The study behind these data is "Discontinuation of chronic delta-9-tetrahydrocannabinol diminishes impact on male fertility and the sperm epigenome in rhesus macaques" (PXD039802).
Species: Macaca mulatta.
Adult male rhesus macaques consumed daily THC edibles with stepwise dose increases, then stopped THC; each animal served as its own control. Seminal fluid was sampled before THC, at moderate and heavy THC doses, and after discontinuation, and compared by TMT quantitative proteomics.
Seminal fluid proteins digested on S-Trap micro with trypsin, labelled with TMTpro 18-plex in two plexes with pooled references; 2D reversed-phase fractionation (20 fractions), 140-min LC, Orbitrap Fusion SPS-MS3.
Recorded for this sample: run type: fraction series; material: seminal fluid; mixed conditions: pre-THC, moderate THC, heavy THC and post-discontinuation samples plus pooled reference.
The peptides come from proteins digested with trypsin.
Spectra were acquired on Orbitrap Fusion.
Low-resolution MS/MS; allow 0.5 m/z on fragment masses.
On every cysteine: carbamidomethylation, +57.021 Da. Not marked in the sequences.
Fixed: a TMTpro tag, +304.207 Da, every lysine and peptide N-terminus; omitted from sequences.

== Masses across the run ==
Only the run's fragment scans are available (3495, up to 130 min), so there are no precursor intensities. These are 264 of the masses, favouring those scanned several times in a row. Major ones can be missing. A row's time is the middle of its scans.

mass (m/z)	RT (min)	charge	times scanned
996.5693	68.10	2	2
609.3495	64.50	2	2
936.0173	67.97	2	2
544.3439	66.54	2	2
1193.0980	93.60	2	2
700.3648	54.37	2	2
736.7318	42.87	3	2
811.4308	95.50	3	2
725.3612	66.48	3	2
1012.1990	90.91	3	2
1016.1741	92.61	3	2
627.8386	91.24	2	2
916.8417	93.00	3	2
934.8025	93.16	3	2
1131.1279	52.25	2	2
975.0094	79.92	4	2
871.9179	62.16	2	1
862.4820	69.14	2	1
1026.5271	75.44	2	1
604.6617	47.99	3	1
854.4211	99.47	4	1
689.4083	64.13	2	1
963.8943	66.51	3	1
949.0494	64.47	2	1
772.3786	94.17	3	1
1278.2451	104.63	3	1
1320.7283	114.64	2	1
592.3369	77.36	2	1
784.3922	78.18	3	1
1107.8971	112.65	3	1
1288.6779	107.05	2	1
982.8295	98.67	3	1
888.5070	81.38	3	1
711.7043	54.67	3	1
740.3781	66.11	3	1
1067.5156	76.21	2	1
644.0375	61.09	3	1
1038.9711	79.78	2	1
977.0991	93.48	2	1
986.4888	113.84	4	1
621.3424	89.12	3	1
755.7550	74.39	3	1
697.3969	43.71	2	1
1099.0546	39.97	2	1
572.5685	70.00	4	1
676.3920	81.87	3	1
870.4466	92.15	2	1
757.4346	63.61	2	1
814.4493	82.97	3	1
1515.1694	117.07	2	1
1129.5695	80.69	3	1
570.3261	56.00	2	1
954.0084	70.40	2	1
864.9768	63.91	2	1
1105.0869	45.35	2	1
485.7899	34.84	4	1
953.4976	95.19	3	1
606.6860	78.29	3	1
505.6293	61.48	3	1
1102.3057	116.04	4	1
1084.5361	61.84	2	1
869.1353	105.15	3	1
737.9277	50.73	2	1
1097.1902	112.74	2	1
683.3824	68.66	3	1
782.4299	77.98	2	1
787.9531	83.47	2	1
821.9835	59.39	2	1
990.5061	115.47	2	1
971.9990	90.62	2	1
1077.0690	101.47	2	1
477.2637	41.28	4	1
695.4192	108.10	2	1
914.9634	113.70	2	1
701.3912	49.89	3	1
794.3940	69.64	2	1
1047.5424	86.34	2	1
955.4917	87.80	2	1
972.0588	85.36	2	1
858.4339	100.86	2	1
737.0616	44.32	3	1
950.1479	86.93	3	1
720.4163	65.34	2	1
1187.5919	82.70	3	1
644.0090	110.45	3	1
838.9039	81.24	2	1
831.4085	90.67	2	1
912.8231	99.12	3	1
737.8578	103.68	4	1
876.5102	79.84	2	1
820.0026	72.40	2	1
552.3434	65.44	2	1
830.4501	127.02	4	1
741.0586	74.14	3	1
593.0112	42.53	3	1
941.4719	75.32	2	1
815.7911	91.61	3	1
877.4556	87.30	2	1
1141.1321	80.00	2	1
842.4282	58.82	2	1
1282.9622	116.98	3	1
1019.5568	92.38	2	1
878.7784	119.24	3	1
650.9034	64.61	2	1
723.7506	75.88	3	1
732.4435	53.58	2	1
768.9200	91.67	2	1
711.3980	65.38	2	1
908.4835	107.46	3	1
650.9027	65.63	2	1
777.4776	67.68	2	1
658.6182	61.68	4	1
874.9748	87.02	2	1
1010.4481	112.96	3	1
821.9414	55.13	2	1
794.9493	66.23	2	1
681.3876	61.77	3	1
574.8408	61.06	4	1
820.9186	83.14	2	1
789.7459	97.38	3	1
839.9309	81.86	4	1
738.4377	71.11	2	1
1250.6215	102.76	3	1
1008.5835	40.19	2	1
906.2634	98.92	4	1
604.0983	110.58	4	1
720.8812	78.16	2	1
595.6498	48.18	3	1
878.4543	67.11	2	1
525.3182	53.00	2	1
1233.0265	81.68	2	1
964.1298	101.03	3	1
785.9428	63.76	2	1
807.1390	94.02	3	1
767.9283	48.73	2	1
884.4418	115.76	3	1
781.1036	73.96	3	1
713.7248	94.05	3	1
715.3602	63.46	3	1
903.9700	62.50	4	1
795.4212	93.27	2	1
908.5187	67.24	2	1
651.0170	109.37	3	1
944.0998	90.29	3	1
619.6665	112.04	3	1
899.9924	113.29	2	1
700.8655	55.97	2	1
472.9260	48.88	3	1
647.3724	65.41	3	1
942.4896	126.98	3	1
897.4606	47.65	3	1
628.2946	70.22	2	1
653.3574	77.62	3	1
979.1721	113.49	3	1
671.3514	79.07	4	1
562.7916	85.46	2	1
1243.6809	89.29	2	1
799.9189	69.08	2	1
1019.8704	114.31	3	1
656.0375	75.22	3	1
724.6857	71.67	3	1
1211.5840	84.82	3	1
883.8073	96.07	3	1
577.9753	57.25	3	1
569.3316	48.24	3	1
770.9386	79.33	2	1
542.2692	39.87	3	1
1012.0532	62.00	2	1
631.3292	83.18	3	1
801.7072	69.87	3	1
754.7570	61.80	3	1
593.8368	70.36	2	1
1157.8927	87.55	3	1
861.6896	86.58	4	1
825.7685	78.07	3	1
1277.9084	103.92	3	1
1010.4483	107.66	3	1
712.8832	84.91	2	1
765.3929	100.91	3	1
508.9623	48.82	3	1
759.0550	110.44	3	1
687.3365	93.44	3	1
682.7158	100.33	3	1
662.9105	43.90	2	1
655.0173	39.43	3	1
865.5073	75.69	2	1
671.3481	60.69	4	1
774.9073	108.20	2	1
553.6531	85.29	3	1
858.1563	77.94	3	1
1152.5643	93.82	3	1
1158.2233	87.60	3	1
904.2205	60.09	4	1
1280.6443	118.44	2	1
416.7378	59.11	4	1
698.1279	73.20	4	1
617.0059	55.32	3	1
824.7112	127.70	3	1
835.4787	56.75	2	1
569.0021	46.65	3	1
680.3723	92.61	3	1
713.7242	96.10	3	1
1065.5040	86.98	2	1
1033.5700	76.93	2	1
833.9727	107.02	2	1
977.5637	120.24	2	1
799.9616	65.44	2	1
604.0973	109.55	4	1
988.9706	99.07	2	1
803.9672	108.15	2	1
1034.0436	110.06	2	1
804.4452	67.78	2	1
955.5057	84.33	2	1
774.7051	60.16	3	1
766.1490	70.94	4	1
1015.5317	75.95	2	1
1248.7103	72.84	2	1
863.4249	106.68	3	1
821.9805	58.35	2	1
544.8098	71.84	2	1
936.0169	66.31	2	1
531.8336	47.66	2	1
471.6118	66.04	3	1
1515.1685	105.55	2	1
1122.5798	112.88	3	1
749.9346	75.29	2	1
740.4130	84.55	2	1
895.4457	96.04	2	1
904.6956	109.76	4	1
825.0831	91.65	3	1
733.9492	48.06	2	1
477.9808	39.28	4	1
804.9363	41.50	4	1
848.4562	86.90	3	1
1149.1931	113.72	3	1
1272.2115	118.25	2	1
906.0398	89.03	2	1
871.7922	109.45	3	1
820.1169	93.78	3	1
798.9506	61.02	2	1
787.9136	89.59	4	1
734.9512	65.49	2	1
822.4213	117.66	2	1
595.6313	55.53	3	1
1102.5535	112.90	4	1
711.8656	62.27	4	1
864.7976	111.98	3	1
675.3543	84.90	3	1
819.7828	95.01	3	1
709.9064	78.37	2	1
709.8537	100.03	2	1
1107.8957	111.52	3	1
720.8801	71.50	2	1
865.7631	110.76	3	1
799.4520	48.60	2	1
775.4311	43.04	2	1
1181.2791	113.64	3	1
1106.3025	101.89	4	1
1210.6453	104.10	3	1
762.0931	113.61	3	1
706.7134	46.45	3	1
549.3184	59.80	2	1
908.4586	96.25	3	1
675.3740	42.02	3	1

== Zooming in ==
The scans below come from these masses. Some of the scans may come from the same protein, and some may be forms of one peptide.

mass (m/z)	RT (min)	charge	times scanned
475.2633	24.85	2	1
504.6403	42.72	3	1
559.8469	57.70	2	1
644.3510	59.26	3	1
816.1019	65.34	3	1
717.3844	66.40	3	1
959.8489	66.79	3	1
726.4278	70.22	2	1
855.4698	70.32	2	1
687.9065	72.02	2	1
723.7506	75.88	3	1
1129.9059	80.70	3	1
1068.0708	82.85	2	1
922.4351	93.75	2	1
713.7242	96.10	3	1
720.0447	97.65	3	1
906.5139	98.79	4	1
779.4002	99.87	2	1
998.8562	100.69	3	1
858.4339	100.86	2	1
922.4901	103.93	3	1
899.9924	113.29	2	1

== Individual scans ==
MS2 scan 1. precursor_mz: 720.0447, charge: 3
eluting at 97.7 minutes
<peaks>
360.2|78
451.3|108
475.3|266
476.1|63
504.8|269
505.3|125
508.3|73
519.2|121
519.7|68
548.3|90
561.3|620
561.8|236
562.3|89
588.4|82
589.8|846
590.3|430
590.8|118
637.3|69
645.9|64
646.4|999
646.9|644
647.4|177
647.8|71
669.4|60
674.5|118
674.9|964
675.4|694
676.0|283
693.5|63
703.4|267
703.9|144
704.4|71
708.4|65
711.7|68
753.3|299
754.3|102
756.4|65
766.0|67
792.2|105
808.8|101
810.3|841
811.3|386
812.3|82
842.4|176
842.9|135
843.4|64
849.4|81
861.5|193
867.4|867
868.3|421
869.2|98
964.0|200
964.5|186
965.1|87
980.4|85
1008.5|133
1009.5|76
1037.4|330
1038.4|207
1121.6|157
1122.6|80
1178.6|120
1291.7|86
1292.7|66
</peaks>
Candidate sequences:
  AVIGSEFIGIGGN[+0.9840]YDGAGR (confidence 80%)
Source protein: Dipeptidase 3 (DPEP3, F7G4B9), if the peptide is right
What each peak is: 360.2 = y4; 475.3 = y5; 476.1 = y5 iso1; 504.8 = b7++; 519.2 = y11++; 561.3 = b8++; 588.4 = b3; 589.8 = b9++; 637.3 = b10-H2O++; 646.4 = b10++; 674.9 = b11++; 703.4 = b12++; 753.3 = y7; 754.3 = y7 iso1; 810.3 = y8; 811.3 = y8 iso1; 842.4 = y17++ or b14++; 849.4 = y9-H2O; 861.5 = b6; 867.4 = y9; 868.3 = y9 iso1; 964.0 = b17++; 980.4 = y10; 1008.5 = b7; 1009.5 = b7 iso1; 1037.4 = y11; 1038.4 = y11 iso1; 1121.6 = b8; 1122.6 = b8 iso1; 1178.6 = b9; 1291.7 = b10; 1292.7 = b10 iso1

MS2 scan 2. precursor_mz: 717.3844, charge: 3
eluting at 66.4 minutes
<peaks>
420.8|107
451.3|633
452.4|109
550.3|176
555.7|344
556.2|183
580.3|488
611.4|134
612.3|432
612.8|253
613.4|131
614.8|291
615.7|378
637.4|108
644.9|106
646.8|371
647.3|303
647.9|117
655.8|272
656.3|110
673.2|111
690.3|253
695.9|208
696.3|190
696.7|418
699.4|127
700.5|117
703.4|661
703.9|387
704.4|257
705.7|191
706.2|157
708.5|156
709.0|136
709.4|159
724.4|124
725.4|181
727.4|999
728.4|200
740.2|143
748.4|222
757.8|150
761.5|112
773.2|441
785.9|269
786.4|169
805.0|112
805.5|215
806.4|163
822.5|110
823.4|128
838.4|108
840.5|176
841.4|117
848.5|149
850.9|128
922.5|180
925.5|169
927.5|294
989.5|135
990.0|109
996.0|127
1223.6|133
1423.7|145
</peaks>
Candidate sequences:
  VTTNQDM[+15.9949]LSIM[+15.9949]EK (confidence 99%)
Source protein: Plasma protease C1 inhibitor (SERPING1, F7F4G6)
What each peak is: 420.8 = y4++; 451.3 = y1; 452.4 = y1 iso1; 555.7 = b7++; 580.3 = y2; 612.3 = b8++; 646.8 = b9-H2O++; 655.8 = b9++; 703.4 = b10-H2O++ or b4-NH3; 709.4 = y3-H2O; 727.4 = y3; 728.4 = y3 iso1; 773.2 = y10++; 785.9 = b11++; 822.5 = y4-H2O; 823.4 = y11++ or y4-NH3; 840.5 = y4; 841.4 = y4 iso1; 848.5 = b5; 927.5 = y5; 1223.6 = b8; 1423.7 = b10

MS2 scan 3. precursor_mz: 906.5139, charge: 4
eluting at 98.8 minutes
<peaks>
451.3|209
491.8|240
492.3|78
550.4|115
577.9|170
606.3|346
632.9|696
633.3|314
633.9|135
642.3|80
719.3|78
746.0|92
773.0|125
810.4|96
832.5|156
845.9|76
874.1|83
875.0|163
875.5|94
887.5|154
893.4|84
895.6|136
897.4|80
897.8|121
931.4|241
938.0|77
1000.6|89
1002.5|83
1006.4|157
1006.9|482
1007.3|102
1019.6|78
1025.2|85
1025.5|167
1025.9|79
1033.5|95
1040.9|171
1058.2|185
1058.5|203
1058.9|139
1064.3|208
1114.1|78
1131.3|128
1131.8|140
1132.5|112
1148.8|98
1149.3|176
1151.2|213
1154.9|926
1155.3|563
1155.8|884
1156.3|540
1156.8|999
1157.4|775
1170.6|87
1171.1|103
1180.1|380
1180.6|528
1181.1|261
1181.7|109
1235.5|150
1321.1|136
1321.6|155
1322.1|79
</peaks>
Candidate sequences:
  EGDILKPEEETTEFLEGDKVK (confidence 99%)
Source protein: Thioredoxin domain-containing protein 2 (TXNDC2, A0A5F8A4P9)
What each peak is: 451.3 = y1; 492.3 = y3++; 550.4 = y2; 577.9 = y5++; 606.3 = b3; 632.9 = b6++; 642.3 = y6++; 719.3 = b4; 746.0 = b8++; 810.4 = b9++; 832.5 = b5; 875.0 = b10++; 887.5 = y10++; 931.4 = y16+++; 938.0 = y11++; 1002.5 = y12++; 1006.9 = y18+++; 1025.5 = b19+++; 1040.9 = b13++; 1114.1 = b14++; 1131.8 = y14++; 1154.9 = y5; 1170.6 = b15++; 1180.6 = y15++; 1235.5 = b16++; 1321.6 = b18++

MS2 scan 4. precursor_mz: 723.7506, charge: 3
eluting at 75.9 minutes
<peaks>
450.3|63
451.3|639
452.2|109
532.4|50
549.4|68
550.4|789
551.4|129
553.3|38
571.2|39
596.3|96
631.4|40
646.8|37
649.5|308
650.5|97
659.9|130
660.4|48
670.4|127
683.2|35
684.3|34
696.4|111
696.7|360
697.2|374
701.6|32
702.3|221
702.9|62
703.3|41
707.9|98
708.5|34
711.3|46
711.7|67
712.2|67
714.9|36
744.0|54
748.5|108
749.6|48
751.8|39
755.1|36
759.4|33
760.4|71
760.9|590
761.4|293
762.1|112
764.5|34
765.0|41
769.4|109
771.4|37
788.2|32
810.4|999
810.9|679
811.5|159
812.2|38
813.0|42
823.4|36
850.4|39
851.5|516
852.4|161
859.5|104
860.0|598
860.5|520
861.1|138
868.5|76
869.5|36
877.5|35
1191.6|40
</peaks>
Candidate sequences:
  TSDSGVPSGVTEVVVK (confidence 90%)
Source protein: Clusterin (CLU, A0A5F7ZJ02)
What each peak is: 451.3 = y1; 452.2 = y1 iso1; 532.4 = y2-H2O; 550.4 = y2; 551.4 = y2 iso1; 596.3 = b10++; 631.4 = y3-H2O; 646.8 = b11++; 649.5 = y3; 650.5 = y3 iso1; 659.9 = y10++; 702.3 = b12-H2O++; 711.3 = b12++; 748.5 = y4; 749.6 = y4 iso1; 760.9 = b13++; 810.4 = b14++; 851.5 = b6; 852.4 = b6 iso1; 859.5 = y5-H2O; 860.0 = b15++; 877.5 = y5; 1191.6 = b10

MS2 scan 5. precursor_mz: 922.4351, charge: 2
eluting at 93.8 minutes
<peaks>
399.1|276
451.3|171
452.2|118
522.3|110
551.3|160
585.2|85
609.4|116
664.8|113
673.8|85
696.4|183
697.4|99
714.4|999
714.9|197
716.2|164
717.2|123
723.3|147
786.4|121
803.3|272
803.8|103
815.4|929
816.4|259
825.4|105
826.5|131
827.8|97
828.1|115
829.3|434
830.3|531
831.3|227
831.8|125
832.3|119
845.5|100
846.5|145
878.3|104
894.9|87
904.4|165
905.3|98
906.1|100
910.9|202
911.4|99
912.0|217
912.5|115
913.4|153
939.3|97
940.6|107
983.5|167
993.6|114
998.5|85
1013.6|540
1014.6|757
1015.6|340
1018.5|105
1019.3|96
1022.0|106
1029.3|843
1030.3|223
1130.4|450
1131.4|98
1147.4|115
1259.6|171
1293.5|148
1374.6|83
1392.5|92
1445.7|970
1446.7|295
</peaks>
Candidate sequences:
  FVYTPAM[+15.9949]ESVCGY (confidence 99%)
Source protein: Metalloproteinase inhibitor 1 (TIMP1, Q95KL9)
What each peak is: 399.1 = y3; 452.2 = b1; 551.3 = b2; 585.2 = y5; 696.4 = b3-H2O; 697.4 = b3-H2O iso1; 714.4 = b3; 815.4 = b4; 816.4 = b4 iso1; 912.5 = b5; 913.4 = prec-H2O++; 983.5 = b6; 1029.3 = y9; 1030.3 = y9 iso1; 1130.4 = y10; 1131.4 = y10 iso1; 1259.6 = b8; 1293.5 = y11; 1392.5 = y12; 1445.7 = b10; 1446.7 = b10 iso1

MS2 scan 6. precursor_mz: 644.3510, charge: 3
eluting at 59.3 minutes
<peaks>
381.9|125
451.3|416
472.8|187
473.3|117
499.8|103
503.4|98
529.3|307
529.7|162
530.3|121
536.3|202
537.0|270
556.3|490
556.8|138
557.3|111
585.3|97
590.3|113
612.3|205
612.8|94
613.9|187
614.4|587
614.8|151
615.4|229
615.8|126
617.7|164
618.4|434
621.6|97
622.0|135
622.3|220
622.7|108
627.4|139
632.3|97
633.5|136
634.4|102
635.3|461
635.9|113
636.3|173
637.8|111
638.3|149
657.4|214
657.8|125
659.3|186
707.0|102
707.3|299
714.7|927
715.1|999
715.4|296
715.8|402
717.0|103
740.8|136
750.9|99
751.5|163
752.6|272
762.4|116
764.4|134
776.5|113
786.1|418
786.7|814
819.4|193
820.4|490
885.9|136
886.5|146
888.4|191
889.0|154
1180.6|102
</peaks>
Candidate sequences:
  VVN[+0.9840]SDISCHYK (confidence 90%)
Source protein: Peptidyl-glycine alpha-amidating monooxygenase isoform a preproprotein (PAM, I0FS58)
What each peak is: 451.3 = y1; 499.8 = y5++; 503.4 = b2; 556.3 = y6++; 590.3 = a3; 613.9 = y7++; 614.4 = y2; 618.4 = b3; 657.4 = y8++; 659.3 = b9++; 715.1 = y9++; 740.8 = b10++; 751.5 = y3; 764.4 = y10++; 820.4 = b5; 1180.6 = b8

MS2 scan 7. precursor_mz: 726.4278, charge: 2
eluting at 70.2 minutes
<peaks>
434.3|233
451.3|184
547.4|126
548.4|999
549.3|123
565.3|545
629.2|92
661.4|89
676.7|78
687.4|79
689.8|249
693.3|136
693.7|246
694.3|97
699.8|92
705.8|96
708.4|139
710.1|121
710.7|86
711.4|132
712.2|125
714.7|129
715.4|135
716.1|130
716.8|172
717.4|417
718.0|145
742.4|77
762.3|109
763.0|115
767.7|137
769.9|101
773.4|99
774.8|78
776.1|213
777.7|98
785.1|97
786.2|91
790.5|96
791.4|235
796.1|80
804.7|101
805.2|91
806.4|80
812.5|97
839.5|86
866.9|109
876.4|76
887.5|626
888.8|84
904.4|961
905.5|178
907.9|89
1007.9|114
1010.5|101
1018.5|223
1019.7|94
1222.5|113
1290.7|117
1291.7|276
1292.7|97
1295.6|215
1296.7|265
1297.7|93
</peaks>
Candidate sequences:
  EMPEIPK (confidence 90%)
Source protein: Interleukin-1 (EGK_05689, G7NAY1)
What each peak is: 434.3 = b1; 451.3 = y1; 548.4 = y2; 549.3 = y2 iso1; 565.3 = b2; 661.4 = y3; 717.4 = prec-H2O++; 773.4 = b4-H2O; 790.5 = y4; 791.4 = b4; 876.4 = a5; 887.5 = y5; 904.4 = b5; 905.5 = b5 iso1; 1018.5 = y6; 1019.7 = y6 iso1

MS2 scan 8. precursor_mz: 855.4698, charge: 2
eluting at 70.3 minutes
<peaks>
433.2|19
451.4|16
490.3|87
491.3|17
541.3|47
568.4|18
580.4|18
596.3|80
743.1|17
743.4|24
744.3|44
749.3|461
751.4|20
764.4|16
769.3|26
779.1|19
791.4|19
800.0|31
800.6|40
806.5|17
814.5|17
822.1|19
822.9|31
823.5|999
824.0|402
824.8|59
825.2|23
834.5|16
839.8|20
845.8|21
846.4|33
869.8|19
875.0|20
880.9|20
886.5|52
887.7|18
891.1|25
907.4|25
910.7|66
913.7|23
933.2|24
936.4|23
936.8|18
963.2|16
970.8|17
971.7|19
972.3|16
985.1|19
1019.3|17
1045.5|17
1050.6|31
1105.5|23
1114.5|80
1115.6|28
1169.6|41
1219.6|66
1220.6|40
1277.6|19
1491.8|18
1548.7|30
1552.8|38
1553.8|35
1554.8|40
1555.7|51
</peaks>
Candidate sequences:
  GAYPLSM[+15.9949]EPIGVR (confidence 90%)
Source protein: Ceruloplasmin (CP, F7GFB4)
What each peak is: 541.3 = y5; 596.3 = b3; 846.4 = prec-H2O++; 886.5 = y8-H2O; 887.7 = y8-H2O iso1; 1114.5 = y10; 1115.6 = y10 iso1; 1169.6 = b8

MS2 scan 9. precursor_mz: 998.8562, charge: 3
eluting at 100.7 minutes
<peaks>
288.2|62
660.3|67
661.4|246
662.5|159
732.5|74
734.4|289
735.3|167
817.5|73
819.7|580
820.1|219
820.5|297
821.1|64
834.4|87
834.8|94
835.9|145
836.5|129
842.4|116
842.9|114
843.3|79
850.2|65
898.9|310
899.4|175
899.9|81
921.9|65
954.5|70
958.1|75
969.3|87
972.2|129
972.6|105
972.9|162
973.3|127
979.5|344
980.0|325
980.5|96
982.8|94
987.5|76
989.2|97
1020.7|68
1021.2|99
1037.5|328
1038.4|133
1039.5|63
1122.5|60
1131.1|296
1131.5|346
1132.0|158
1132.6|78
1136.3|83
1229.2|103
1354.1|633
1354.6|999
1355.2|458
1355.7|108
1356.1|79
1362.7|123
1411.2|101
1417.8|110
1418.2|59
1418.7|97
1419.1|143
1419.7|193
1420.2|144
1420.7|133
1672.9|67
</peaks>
Candidate sequences:
  SNECLGTTRPVIPIDSTDFALDIR (confidence 80%)
Source protein: Peptidyl-glycine alpha-amidating monooxygenase isoform a preproprotein (PAM, I0FS58), if the peptide is right
What each peak is: 288.2 = y2; 734.4 = y6; 735.3 = y6 iso1; 836.5 = y15++; 921.9 = b14++; 979.5 = b15++; 1037.5 = y9; 1038.4 = y9 iso1; 1131.5 = b18++; 1354.6 = b22++; 1362.7 = y12

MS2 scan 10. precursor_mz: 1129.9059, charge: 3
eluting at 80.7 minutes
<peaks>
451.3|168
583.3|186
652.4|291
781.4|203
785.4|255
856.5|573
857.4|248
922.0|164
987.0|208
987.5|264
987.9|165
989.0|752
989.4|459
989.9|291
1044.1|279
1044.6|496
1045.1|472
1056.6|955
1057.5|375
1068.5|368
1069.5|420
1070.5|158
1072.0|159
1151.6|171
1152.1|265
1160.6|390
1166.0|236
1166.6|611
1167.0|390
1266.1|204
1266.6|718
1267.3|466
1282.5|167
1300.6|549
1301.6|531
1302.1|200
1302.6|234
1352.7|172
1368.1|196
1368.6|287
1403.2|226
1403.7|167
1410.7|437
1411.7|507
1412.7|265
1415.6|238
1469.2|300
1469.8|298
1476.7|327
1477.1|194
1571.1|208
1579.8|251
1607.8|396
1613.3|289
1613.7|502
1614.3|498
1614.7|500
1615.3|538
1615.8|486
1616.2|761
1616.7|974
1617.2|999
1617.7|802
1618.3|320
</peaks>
Candidate sequences:
  MFTTAPDQVDKEDEDFQESNK with an M+1 precursor (confidence 45%)
  MFTTAPDQ[+0.9840]VDKEDEDFQESNK (confidence 35%)
Either deamidation, or the instrument picked a heavier isotope.
Source protein: Ceruloplasmin (CP, F7GFB4), if the peptide is right
What each peak is (top candidate): 451.3 = y1; 583.3 = b2; 652.4 = y3; 781.4 = y4; 785.4 = b4; 856.5 = b5; 857.4 = b5 iso1; 922.0 = b11++; 987.0 = b12++; 989.0 = y11++; 1044.1 = b13++; 1056.6 = y6; 1057.5 = y6 iso1; 1068.5 = b7; 1166.0 = b15++; 1266.1 = y16++; 1282.5 = y8-H2O; 1300.6 = y8; 1301.6 = y8 iso1; 1302.1 = y17++; 1368.6 = b18++; 1410.7 = b10; 1411.7 = b19++; 1415.6 = y9; 1469.2 = b20++; 1476.7 = y20++

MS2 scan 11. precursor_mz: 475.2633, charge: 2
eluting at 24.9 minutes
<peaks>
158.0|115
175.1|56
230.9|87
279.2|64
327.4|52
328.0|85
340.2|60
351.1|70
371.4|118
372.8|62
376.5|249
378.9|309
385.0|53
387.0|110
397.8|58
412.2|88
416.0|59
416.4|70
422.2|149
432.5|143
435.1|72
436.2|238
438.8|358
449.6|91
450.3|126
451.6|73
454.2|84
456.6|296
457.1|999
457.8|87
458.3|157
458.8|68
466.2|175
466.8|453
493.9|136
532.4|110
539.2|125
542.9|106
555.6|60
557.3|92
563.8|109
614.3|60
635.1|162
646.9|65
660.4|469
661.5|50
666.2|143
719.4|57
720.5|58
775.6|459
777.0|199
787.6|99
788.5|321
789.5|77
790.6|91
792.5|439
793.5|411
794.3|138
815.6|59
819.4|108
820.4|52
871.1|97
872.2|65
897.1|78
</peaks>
Candidate sequences: no confident match

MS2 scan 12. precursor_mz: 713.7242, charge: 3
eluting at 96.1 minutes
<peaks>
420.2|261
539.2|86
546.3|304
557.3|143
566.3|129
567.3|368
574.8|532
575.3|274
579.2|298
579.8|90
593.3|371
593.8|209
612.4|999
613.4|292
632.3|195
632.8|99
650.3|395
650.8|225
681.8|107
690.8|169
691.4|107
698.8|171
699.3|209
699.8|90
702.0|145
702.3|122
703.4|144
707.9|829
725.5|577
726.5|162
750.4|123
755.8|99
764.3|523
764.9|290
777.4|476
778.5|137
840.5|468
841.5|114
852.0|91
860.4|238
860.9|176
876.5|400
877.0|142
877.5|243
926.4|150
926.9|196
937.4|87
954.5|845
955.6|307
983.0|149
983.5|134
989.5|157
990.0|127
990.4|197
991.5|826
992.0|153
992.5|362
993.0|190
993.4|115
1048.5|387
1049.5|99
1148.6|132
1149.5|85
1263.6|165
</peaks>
Candidate sequences:
  DFPLVDGHNDLPQVLR (confidence 99%)
Source protein: Dipeptidase 3 (DPEP3, F7G4B9)
What each peak is: 420.2 = b1; 546.3 = y9++; 567.3 = b2; 574.8 = y10++; 593.3 = b8++; 612.4 = y5; 613.4 = y5 iso1; 632.3 = y11++; 650.3 = b9++; 681.8 = y12++; 698.8 = b10-H2O++; 725.5 = y6; 726.5 = y6 iso1; 764.3 = b11++; 777.4 = b4; 778.5 = b4 iso1; 840.5 = y7; 841.5 = y7 iso1; 860.4 = y15++; 876.5 = b5; 877.0 = b13++; 926.9 = b14++; 954.5 = y8; 955.6 = y8 iso1; 983.0 = b15++; 991.5 = b6; 1048.5 = b7; 1049.5 = b7 iso1; 1148.6 = y10; 1149.5 = y10 iso1; 1263.6 = y11

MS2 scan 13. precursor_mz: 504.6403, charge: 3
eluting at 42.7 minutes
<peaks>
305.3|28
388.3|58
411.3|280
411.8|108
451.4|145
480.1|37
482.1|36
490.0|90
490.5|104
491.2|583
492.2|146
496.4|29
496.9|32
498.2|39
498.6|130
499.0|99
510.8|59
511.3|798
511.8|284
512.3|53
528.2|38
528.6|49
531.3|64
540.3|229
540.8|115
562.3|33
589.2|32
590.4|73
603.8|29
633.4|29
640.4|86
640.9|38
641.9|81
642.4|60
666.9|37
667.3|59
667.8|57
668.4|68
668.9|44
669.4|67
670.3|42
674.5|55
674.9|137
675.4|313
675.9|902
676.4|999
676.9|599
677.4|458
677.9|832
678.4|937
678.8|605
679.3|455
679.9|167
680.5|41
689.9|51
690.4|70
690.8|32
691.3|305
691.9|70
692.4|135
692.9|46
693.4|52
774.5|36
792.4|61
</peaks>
Candidate sequences: unidentified

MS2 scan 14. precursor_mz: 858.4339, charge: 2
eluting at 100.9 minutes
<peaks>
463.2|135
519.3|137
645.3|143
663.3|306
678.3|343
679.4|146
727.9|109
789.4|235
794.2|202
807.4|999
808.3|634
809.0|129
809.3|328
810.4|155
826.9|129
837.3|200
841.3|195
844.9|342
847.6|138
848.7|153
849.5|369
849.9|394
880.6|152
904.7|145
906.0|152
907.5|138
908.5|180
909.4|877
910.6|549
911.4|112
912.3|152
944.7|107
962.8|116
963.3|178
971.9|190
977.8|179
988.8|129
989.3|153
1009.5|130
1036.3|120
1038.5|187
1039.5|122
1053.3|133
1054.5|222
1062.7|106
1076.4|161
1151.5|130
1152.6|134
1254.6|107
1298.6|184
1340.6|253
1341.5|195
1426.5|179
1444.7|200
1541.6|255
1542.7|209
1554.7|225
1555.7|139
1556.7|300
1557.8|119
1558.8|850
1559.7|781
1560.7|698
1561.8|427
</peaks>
Candidate sequences:
  ASSIMDELFQDR (confidence 99%)
Source protein: Clusterin (CLU, A0A5F7ZJ02)
What each peak is: 463.2 = b2; 645.3 = b4-H2O; 663.3 = b4; 678.3 = y5; 679.4 = y5 iso1; 807.4 = y6; 808.3 = y6 iso1; 849.5 = prec-H2O++; 909.4 = b6; 910.6 = b6 iso1; 1038.5 = b7; 1039.5 = b7 iso1; 1053.3 = y8; 1151.5 = b8; 1298.6 = b9; 1340.6 = y11; 1341.5 = y11 iso1; 1541.6 = b11; 1542.7 = b11 iso1

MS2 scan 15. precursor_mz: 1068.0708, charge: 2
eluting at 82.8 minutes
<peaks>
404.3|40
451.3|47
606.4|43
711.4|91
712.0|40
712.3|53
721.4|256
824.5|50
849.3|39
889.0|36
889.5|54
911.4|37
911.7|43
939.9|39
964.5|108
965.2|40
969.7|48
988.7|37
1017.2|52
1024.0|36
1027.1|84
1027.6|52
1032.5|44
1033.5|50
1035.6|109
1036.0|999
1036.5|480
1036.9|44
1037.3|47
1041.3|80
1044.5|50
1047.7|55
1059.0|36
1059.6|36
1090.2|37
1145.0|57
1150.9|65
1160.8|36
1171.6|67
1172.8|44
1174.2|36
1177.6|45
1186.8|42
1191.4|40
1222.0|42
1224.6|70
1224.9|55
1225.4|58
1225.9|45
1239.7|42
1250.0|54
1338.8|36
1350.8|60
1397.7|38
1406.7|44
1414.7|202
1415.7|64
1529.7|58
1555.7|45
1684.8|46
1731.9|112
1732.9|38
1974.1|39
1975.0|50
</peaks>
Candidate sequences:
  VTTN[+0.9840]QDM[+15.9949]LSIMEK (confidence 98%)
Source protein: Plasma protease C1 inhibitor (SERPING1, F7F4G6)
What each peak is: 404.3 = b1; 451.3 = y1; 606.4 = b3; 711.4 = y3; 721.4 = b4; 824.5 = y4; 849.3 = b5; 911.4 = y5; 964.5 = b6; 1171.6 = y7; 1172.8 = y7 iso1; 1224.6 = b8; 1397.7 = y9-NH3; 1406.7 = b10-H2O; 1414.7 = y9; 1415.7 = y9 iso1; 1529.7 = y10; 1555.7 = b11; 1684.8 = b12; 1731.9 = y12; 1732.9 = y12 iso1

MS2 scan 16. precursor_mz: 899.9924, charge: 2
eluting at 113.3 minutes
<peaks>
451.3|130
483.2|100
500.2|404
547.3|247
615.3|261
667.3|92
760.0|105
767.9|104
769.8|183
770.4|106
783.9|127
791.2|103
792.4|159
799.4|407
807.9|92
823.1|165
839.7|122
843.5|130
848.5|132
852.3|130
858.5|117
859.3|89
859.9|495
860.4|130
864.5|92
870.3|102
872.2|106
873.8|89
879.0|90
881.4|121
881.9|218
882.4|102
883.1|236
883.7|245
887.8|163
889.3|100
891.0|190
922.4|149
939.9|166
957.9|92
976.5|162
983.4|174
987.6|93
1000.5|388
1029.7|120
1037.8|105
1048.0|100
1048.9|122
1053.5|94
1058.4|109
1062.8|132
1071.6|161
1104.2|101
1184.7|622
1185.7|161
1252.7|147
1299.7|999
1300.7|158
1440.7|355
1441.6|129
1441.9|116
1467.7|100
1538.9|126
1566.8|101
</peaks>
Candidate sequences:
  EIPAWVALDPAAQN (confidence 99%)
Source protein: Zinc-alpha-2-glycoprotein (AZGP1, F6YWS9)
What each peak is: 483.2 = y5-NH3; 500.2 = y5; 547.3 = b2; 615.3 = y6; 799.4 = y8; 881.4 = y9-NH3; 891.0 = prec-H2O++; 1000.5 = b6; 1071.6 = b7; 1184.7 = b8; 1185.7 = b8 iso1; 1252.7 = y12; 1299.7 = b9; 1300.7 = b9 iso1; 1467.7 = b11; 1538.9 = b12

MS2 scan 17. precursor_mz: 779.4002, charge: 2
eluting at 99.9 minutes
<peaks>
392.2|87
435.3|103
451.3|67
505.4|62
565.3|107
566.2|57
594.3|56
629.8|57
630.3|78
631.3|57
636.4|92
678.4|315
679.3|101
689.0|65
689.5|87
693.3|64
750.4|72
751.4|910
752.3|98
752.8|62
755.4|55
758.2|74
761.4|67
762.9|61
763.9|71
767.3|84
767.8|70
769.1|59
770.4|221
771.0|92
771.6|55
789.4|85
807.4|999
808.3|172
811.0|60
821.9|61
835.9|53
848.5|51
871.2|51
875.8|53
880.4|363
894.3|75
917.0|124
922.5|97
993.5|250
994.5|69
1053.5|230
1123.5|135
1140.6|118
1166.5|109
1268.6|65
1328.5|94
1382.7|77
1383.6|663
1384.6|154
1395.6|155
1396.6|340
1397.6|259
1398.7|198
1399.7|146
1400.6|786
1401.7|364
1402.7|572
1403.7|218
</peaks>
Relative to scan 14, this peptide measures about 158.07 Da lighter. The peaks in common include that scan's y5, y6 and y8. Shifted by that mass: scan 14's b4 to 505.4 (b2 here), b6 to 751.4 (b4 here), b7 to 880.4 (b5 here), b8 to 993.5 (b6 here), b9 to 1140.6 (b7 here).
Candidate sequences:
  SIMDELFQDR (confidence 99%)
Source protein: Clusterin (CLU, A0A5F7ZJ02)
What each peak is: 392.2 = b1; 505.4 = b2; 565.3 = y4; 636.4 = b3; 678.4 = y5; 679.3 = y5 iso1; 751.4 = b4; 752.3 = b4 iso1; 770.4 = prec-H2O++; 789.4 = y6-H2O; 807.4 = y6; 808.3 = y6 iso1; 880.4 = b5; 922.5 = y7; 993.5 = b6; 994.5 = b6 iso1; 1053.5 = y8; 1140.6 = b7; 1166.5 = y9; 1268.6 = b8; 1383.6 = b9; 1384.6 = b9 iso1

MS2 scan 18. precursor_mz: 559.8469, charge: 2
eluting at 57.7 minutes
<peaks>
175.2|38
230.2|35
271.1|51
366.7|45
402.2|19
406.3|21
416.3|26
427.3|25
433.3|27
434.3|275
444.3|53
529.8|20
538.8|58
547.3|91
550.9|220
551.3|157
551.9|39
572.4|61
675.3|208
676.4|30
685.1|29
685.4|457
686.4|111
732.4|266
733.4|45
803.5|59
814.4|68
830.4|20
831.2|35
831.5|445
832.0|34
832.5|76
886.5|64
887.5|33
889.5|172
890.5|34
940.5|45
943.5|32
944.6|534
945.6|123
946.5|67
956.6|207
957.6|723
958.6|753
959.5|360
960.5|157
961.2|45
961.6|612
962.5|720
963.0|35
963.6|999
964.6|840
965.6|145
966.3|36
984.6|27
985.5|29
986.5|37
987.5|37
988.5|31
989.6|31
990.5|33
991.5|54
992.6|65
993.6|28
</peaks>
Candidate sequences:
  ELQGVLR (confidence 99%)
Source protein: Dipeptidase 3 (DPEP3, F7G4B9)
What each peak is: 175.2 = y1; 271.1 = y2-NH3; 406.3 = a1; 427.3 = y4-NH3; 434.3 = b1; 444.3 = y4; 547.3 = b2; 550.9 = prec-H2O++; 572.4 = y5; 675.3 = b3; 676.4 = b3 iso1; 685.4 = y6; 686.4 = y6 iso1; 732.4 = b4; 733.4 = b4 iso1; 803.5 = a5; 814.4 = b5-NH3; 831.5 = b5; 944.6 = b6; 945.6 = b6 iso1

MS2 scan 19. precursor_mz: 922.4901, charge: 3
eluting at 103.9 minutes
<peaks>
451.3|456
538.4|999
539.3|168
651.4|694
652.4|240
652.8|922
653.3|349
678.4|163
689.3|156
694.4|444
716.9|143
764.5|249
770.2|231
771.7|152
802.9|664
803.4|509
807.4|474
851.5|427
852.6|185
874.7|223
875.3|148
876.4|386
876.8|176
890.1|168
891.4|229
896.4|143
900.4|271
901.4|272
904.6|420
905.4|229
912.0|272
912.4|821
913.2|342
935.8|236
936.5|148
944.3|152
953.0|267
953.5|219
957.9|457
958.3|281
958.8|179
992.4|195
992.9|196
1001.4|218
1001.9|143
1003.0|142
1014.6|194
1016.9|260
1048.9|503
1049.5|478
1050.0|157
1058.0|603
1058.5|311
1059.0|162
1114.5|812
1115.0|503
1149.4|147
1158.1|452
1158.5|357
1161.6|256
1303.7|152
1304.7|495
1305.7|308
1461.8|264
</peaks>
Candidate sequences:
  REEEEVLDQGDFYSLLSK (confidence 99%)
Source protein: Peptidyl-glycine alpha-amidating monooxygenase isoform a preproprotein (PAM, I0FS58)
What each peak is: 451.3 = y1; 538.4 = y2; 539.3 = y2 iso1; 651.4 = y3; 652.4 = y3 iso1; 652.8 = b8++; 716.9 = b9++; 764.5 = y4; 802.9 = b11++; 851.5 = y5; 852.6 = y5 iso1; 876.4 = b12++; 957.9 = b13++; 1001.4 = b14++; 1014.6 = y6; 1058.0 = b15++; 1114.5 = b16++; 1158.1 = b17++; 1161.6 = y7 or a7; 1304.7 = b8; 1305.7 = b8 iso1; 1461.8 = y10

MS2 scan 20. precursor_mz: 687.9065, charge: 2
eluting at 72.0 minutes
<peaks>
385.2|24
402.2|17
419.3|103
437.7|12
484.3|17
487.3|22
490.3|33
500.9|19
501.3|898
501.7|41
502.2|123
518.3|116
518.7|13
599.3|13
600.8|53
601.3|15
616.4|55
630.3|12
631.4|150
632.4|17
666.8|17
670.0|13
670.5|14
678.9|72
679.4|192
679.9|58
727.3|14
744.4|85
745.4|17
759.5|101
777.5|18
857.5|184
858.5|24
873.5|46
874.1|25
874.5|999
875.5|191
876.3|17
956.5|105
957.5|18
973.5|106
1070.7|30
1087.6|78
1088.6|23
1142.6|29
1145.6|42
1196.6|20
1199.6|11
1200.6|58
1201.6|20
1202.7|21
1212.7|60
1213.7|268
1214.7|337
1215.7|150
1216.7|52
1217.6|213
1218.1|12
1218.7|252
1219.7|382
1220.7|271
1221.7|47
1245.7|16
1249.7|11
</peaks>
Candidate sequences:
  NVLQDVNLR (confidence 99%)
Source protein: Dipeptidase 3 (DPEP3, F7G4B9)
What each peak is: 385.2 = y3-NH3; 402.2 = y3; 419.3 = b1; 490.3 = a2; 501.3 = y4; 518.3 = b2; 616.4 = y5; 631.4 = b3; 632.4 = b3 iso1; 678.9 = prec-H2O++; 744.4 = y6; 745.4 = y6 iso1; 759.5 = b4; 857.5 = y7; 858.5 = y7 iso1; 874.5 = b5; 875.5 = b5 iso1; 956.5 = y8; 957.5 = y8 iso1; 973.5 = b6; 1070.7 = b7-NH3; 1087.6 = b7; 1088.6 = b7 iso1; 1200.6 = b8; 1201.6 = b8 iso1

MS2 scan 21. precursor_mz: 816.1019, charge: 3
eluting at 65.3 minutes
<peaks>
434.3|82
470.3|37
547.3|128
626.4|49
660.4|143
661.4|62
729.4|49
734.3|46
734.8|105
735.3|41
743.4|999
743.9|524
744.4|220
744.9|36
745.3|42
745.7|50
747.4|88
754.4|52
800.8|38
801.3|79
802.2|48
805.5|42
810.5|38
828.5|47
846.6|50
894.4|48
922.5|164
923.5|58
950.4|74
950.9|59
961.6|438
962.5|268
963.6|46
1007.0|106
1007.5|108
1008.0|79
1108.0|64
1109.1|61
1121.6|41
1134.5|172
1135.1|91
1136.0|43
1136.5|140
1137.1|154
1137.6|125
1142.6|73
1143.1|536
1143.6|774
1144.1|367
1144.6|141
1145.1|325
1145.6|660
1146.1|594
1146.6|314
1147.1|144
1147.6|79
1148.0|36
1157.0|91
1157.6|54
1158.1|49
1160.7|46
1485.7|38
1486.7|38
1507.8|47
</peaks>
Candidate sequences:
  EILSVDCSANNPAQAQLRR (confidence 99%)
Source protein: Clusterin (CLU, A0A5F7ZJ02)
What each peak is: 434.3 = b1; 470.3 = y8++; 547.3 = b2; 626.4 = y5-NH3; 660.4 = b3; 661.4 = b3 iso1; 729.4 = b4-H2O; 734.8 = y13-H2O++ or y13-NH3++; 743.4 = y13++; 747.4 = b4; 800.8 = y14++; 828.5 = b5-H2O; 846.6 = b5; 922.5 = y8-NH3; 923.5 = y8-NH3 iso1; 950.4 = y17++; 961.6 = b6; 962.5 = b6 iso1; 1007.5 = y18++; 1121.6 = b7; 1137.1 = b18++; 1485.7 = y13; 1486.7 = y13 iso1; 1507.8 = b11

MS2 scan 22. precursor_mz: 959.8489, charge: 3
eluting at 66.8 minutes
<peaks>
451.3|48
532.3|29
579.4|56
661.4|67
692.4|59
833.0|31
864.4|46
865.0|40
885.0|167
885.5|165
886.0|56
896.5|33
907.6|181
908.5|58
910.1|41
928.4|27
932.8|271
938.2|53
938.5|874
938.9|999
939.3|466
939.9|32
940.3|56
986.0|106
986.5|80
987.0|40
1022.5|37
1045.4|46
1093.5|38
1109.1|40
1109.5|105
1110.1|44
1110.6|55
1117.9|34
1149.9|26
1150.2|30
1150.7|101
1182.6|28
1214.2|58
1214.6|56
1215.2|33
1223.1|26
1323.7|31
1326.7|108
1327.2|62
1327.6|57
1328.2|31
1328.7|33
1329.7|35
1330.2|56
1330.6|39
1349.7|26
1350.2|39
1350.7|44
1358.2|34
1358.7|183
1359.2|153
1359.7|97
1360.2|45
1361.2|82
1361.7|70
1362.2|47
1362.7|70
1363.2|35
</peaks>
Candidate sequences:
  QVEGM[+15.9949]EDWKQDSQLQK (confidence 99%)
Source protein: Zinc-alpha-2-glycoprotein (AZGP1, F6YWS9)
What each peak is: 451.3 = y1; 532.3 = b2; 579.4 = y2; 661.4 = b3; 692.4 = y3; 864.4 = b9++; 885.0 = y9++; 907.6 = y5; 908.5 = y5 iso1; 986.0 = b11++; 1109.1 = y13++; 1109.5 = b7; 1150.2 = b14++; 1150.7 = y7

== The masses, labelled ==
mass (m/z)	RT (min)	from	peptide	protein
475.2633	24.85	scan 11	unknown	-
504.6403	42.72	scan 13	unknown	-
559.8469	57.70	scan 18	ELQGVLR	DPEP3
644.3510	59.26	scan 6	VVN[+0.9840]SDISCHYK	PAM
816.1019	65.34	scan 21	EILSVDCSANNPAQAQLRR	CLU
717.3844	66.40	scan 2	VTTNQDM[+15.9949]LSIM[+15.9949]EK	SERPING1
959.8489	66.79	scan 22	QVEGM[+15.9949]EDWKQDSQLQK	AZGP1
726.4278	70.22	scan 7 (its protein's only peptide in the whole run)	EMPEIPK	Interleukin-1 (G7NAY1) (rests on one peptide)
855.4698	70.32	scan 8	GAYPLSM[+15.9949]EPIGVR	Ceruloplasmin (F7GFB4)
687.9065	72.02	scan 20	NVLQDVNLR	DPEP3
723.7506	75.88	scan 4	TSDSGVPSGVTEVVVK	CLU
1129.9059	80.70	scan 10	MFTTAPDQVDKEDEDFQESNK with an M+1 precursor (only a guess)	Ceruloplasmin (F7GFB4), if the peptide is right
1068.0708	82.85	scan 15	VTTN[+0.9840]QDM[+15.9949]LSIMEK	SERPING1
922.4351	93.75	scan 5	FVYTPAM[+15.9949]ESVCGY	TIMP1
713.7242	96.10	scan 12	DFPLVDGHNDLPQVLR	DPEP3
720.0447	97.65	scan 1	AVIGSEFIGIGGN[+0.9840]YDGAGR (uncertain)	DPEP3, if the peptide is right
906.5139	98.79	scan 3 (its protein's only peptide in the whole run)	EGDILKPEEETTEFLEGDKVK	TXNDC2 (rests on one peptide)
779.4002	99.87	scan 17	SIMDELFQDR	CLU
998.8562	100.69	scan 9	SNECLGTTRPVIPIDSTDFALDIR (uncertain)	PAM, if the peptide is right
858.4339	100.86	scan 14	ASSIMDELFQDR	CLU
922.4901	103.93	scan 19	REEEEVLDQGDFYSLLSK	PAM
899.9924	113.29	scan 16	EIPAWVALDPAAQN	AZGP1

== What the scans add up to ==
- Scans 4, 14, 17 and 21: 4 peptides of Clusterin (CLU, A0A5F7ZJ02). These scans cover residues 223-234, 347-365 and 433-448 of its 489 residues.
- Scans 6 and 19: 2 peptides of Peptidyl-glycine alpha-amidating monooxygenase isoform a preproprotein (PAM, I0FS58). These scans cover residues 216-226 and 380-397 of its 976 residues. Scan 9 may belong here too.
- Scans 12, 18 and 20: 3 peptides of Dipeptidase 3 (DPEP3, F7G4B9). These scans cover residues 115-130, 135-143 and 417-423 of its 513 residues. Scan 1 may belong here too.
- Scans 16 and 22: 2 peptides of Zinc-alpha-2-glycoprotein (AZGP1, F6YWS9). These scans cover residues 76-91 and 150-163 of its 322 residues.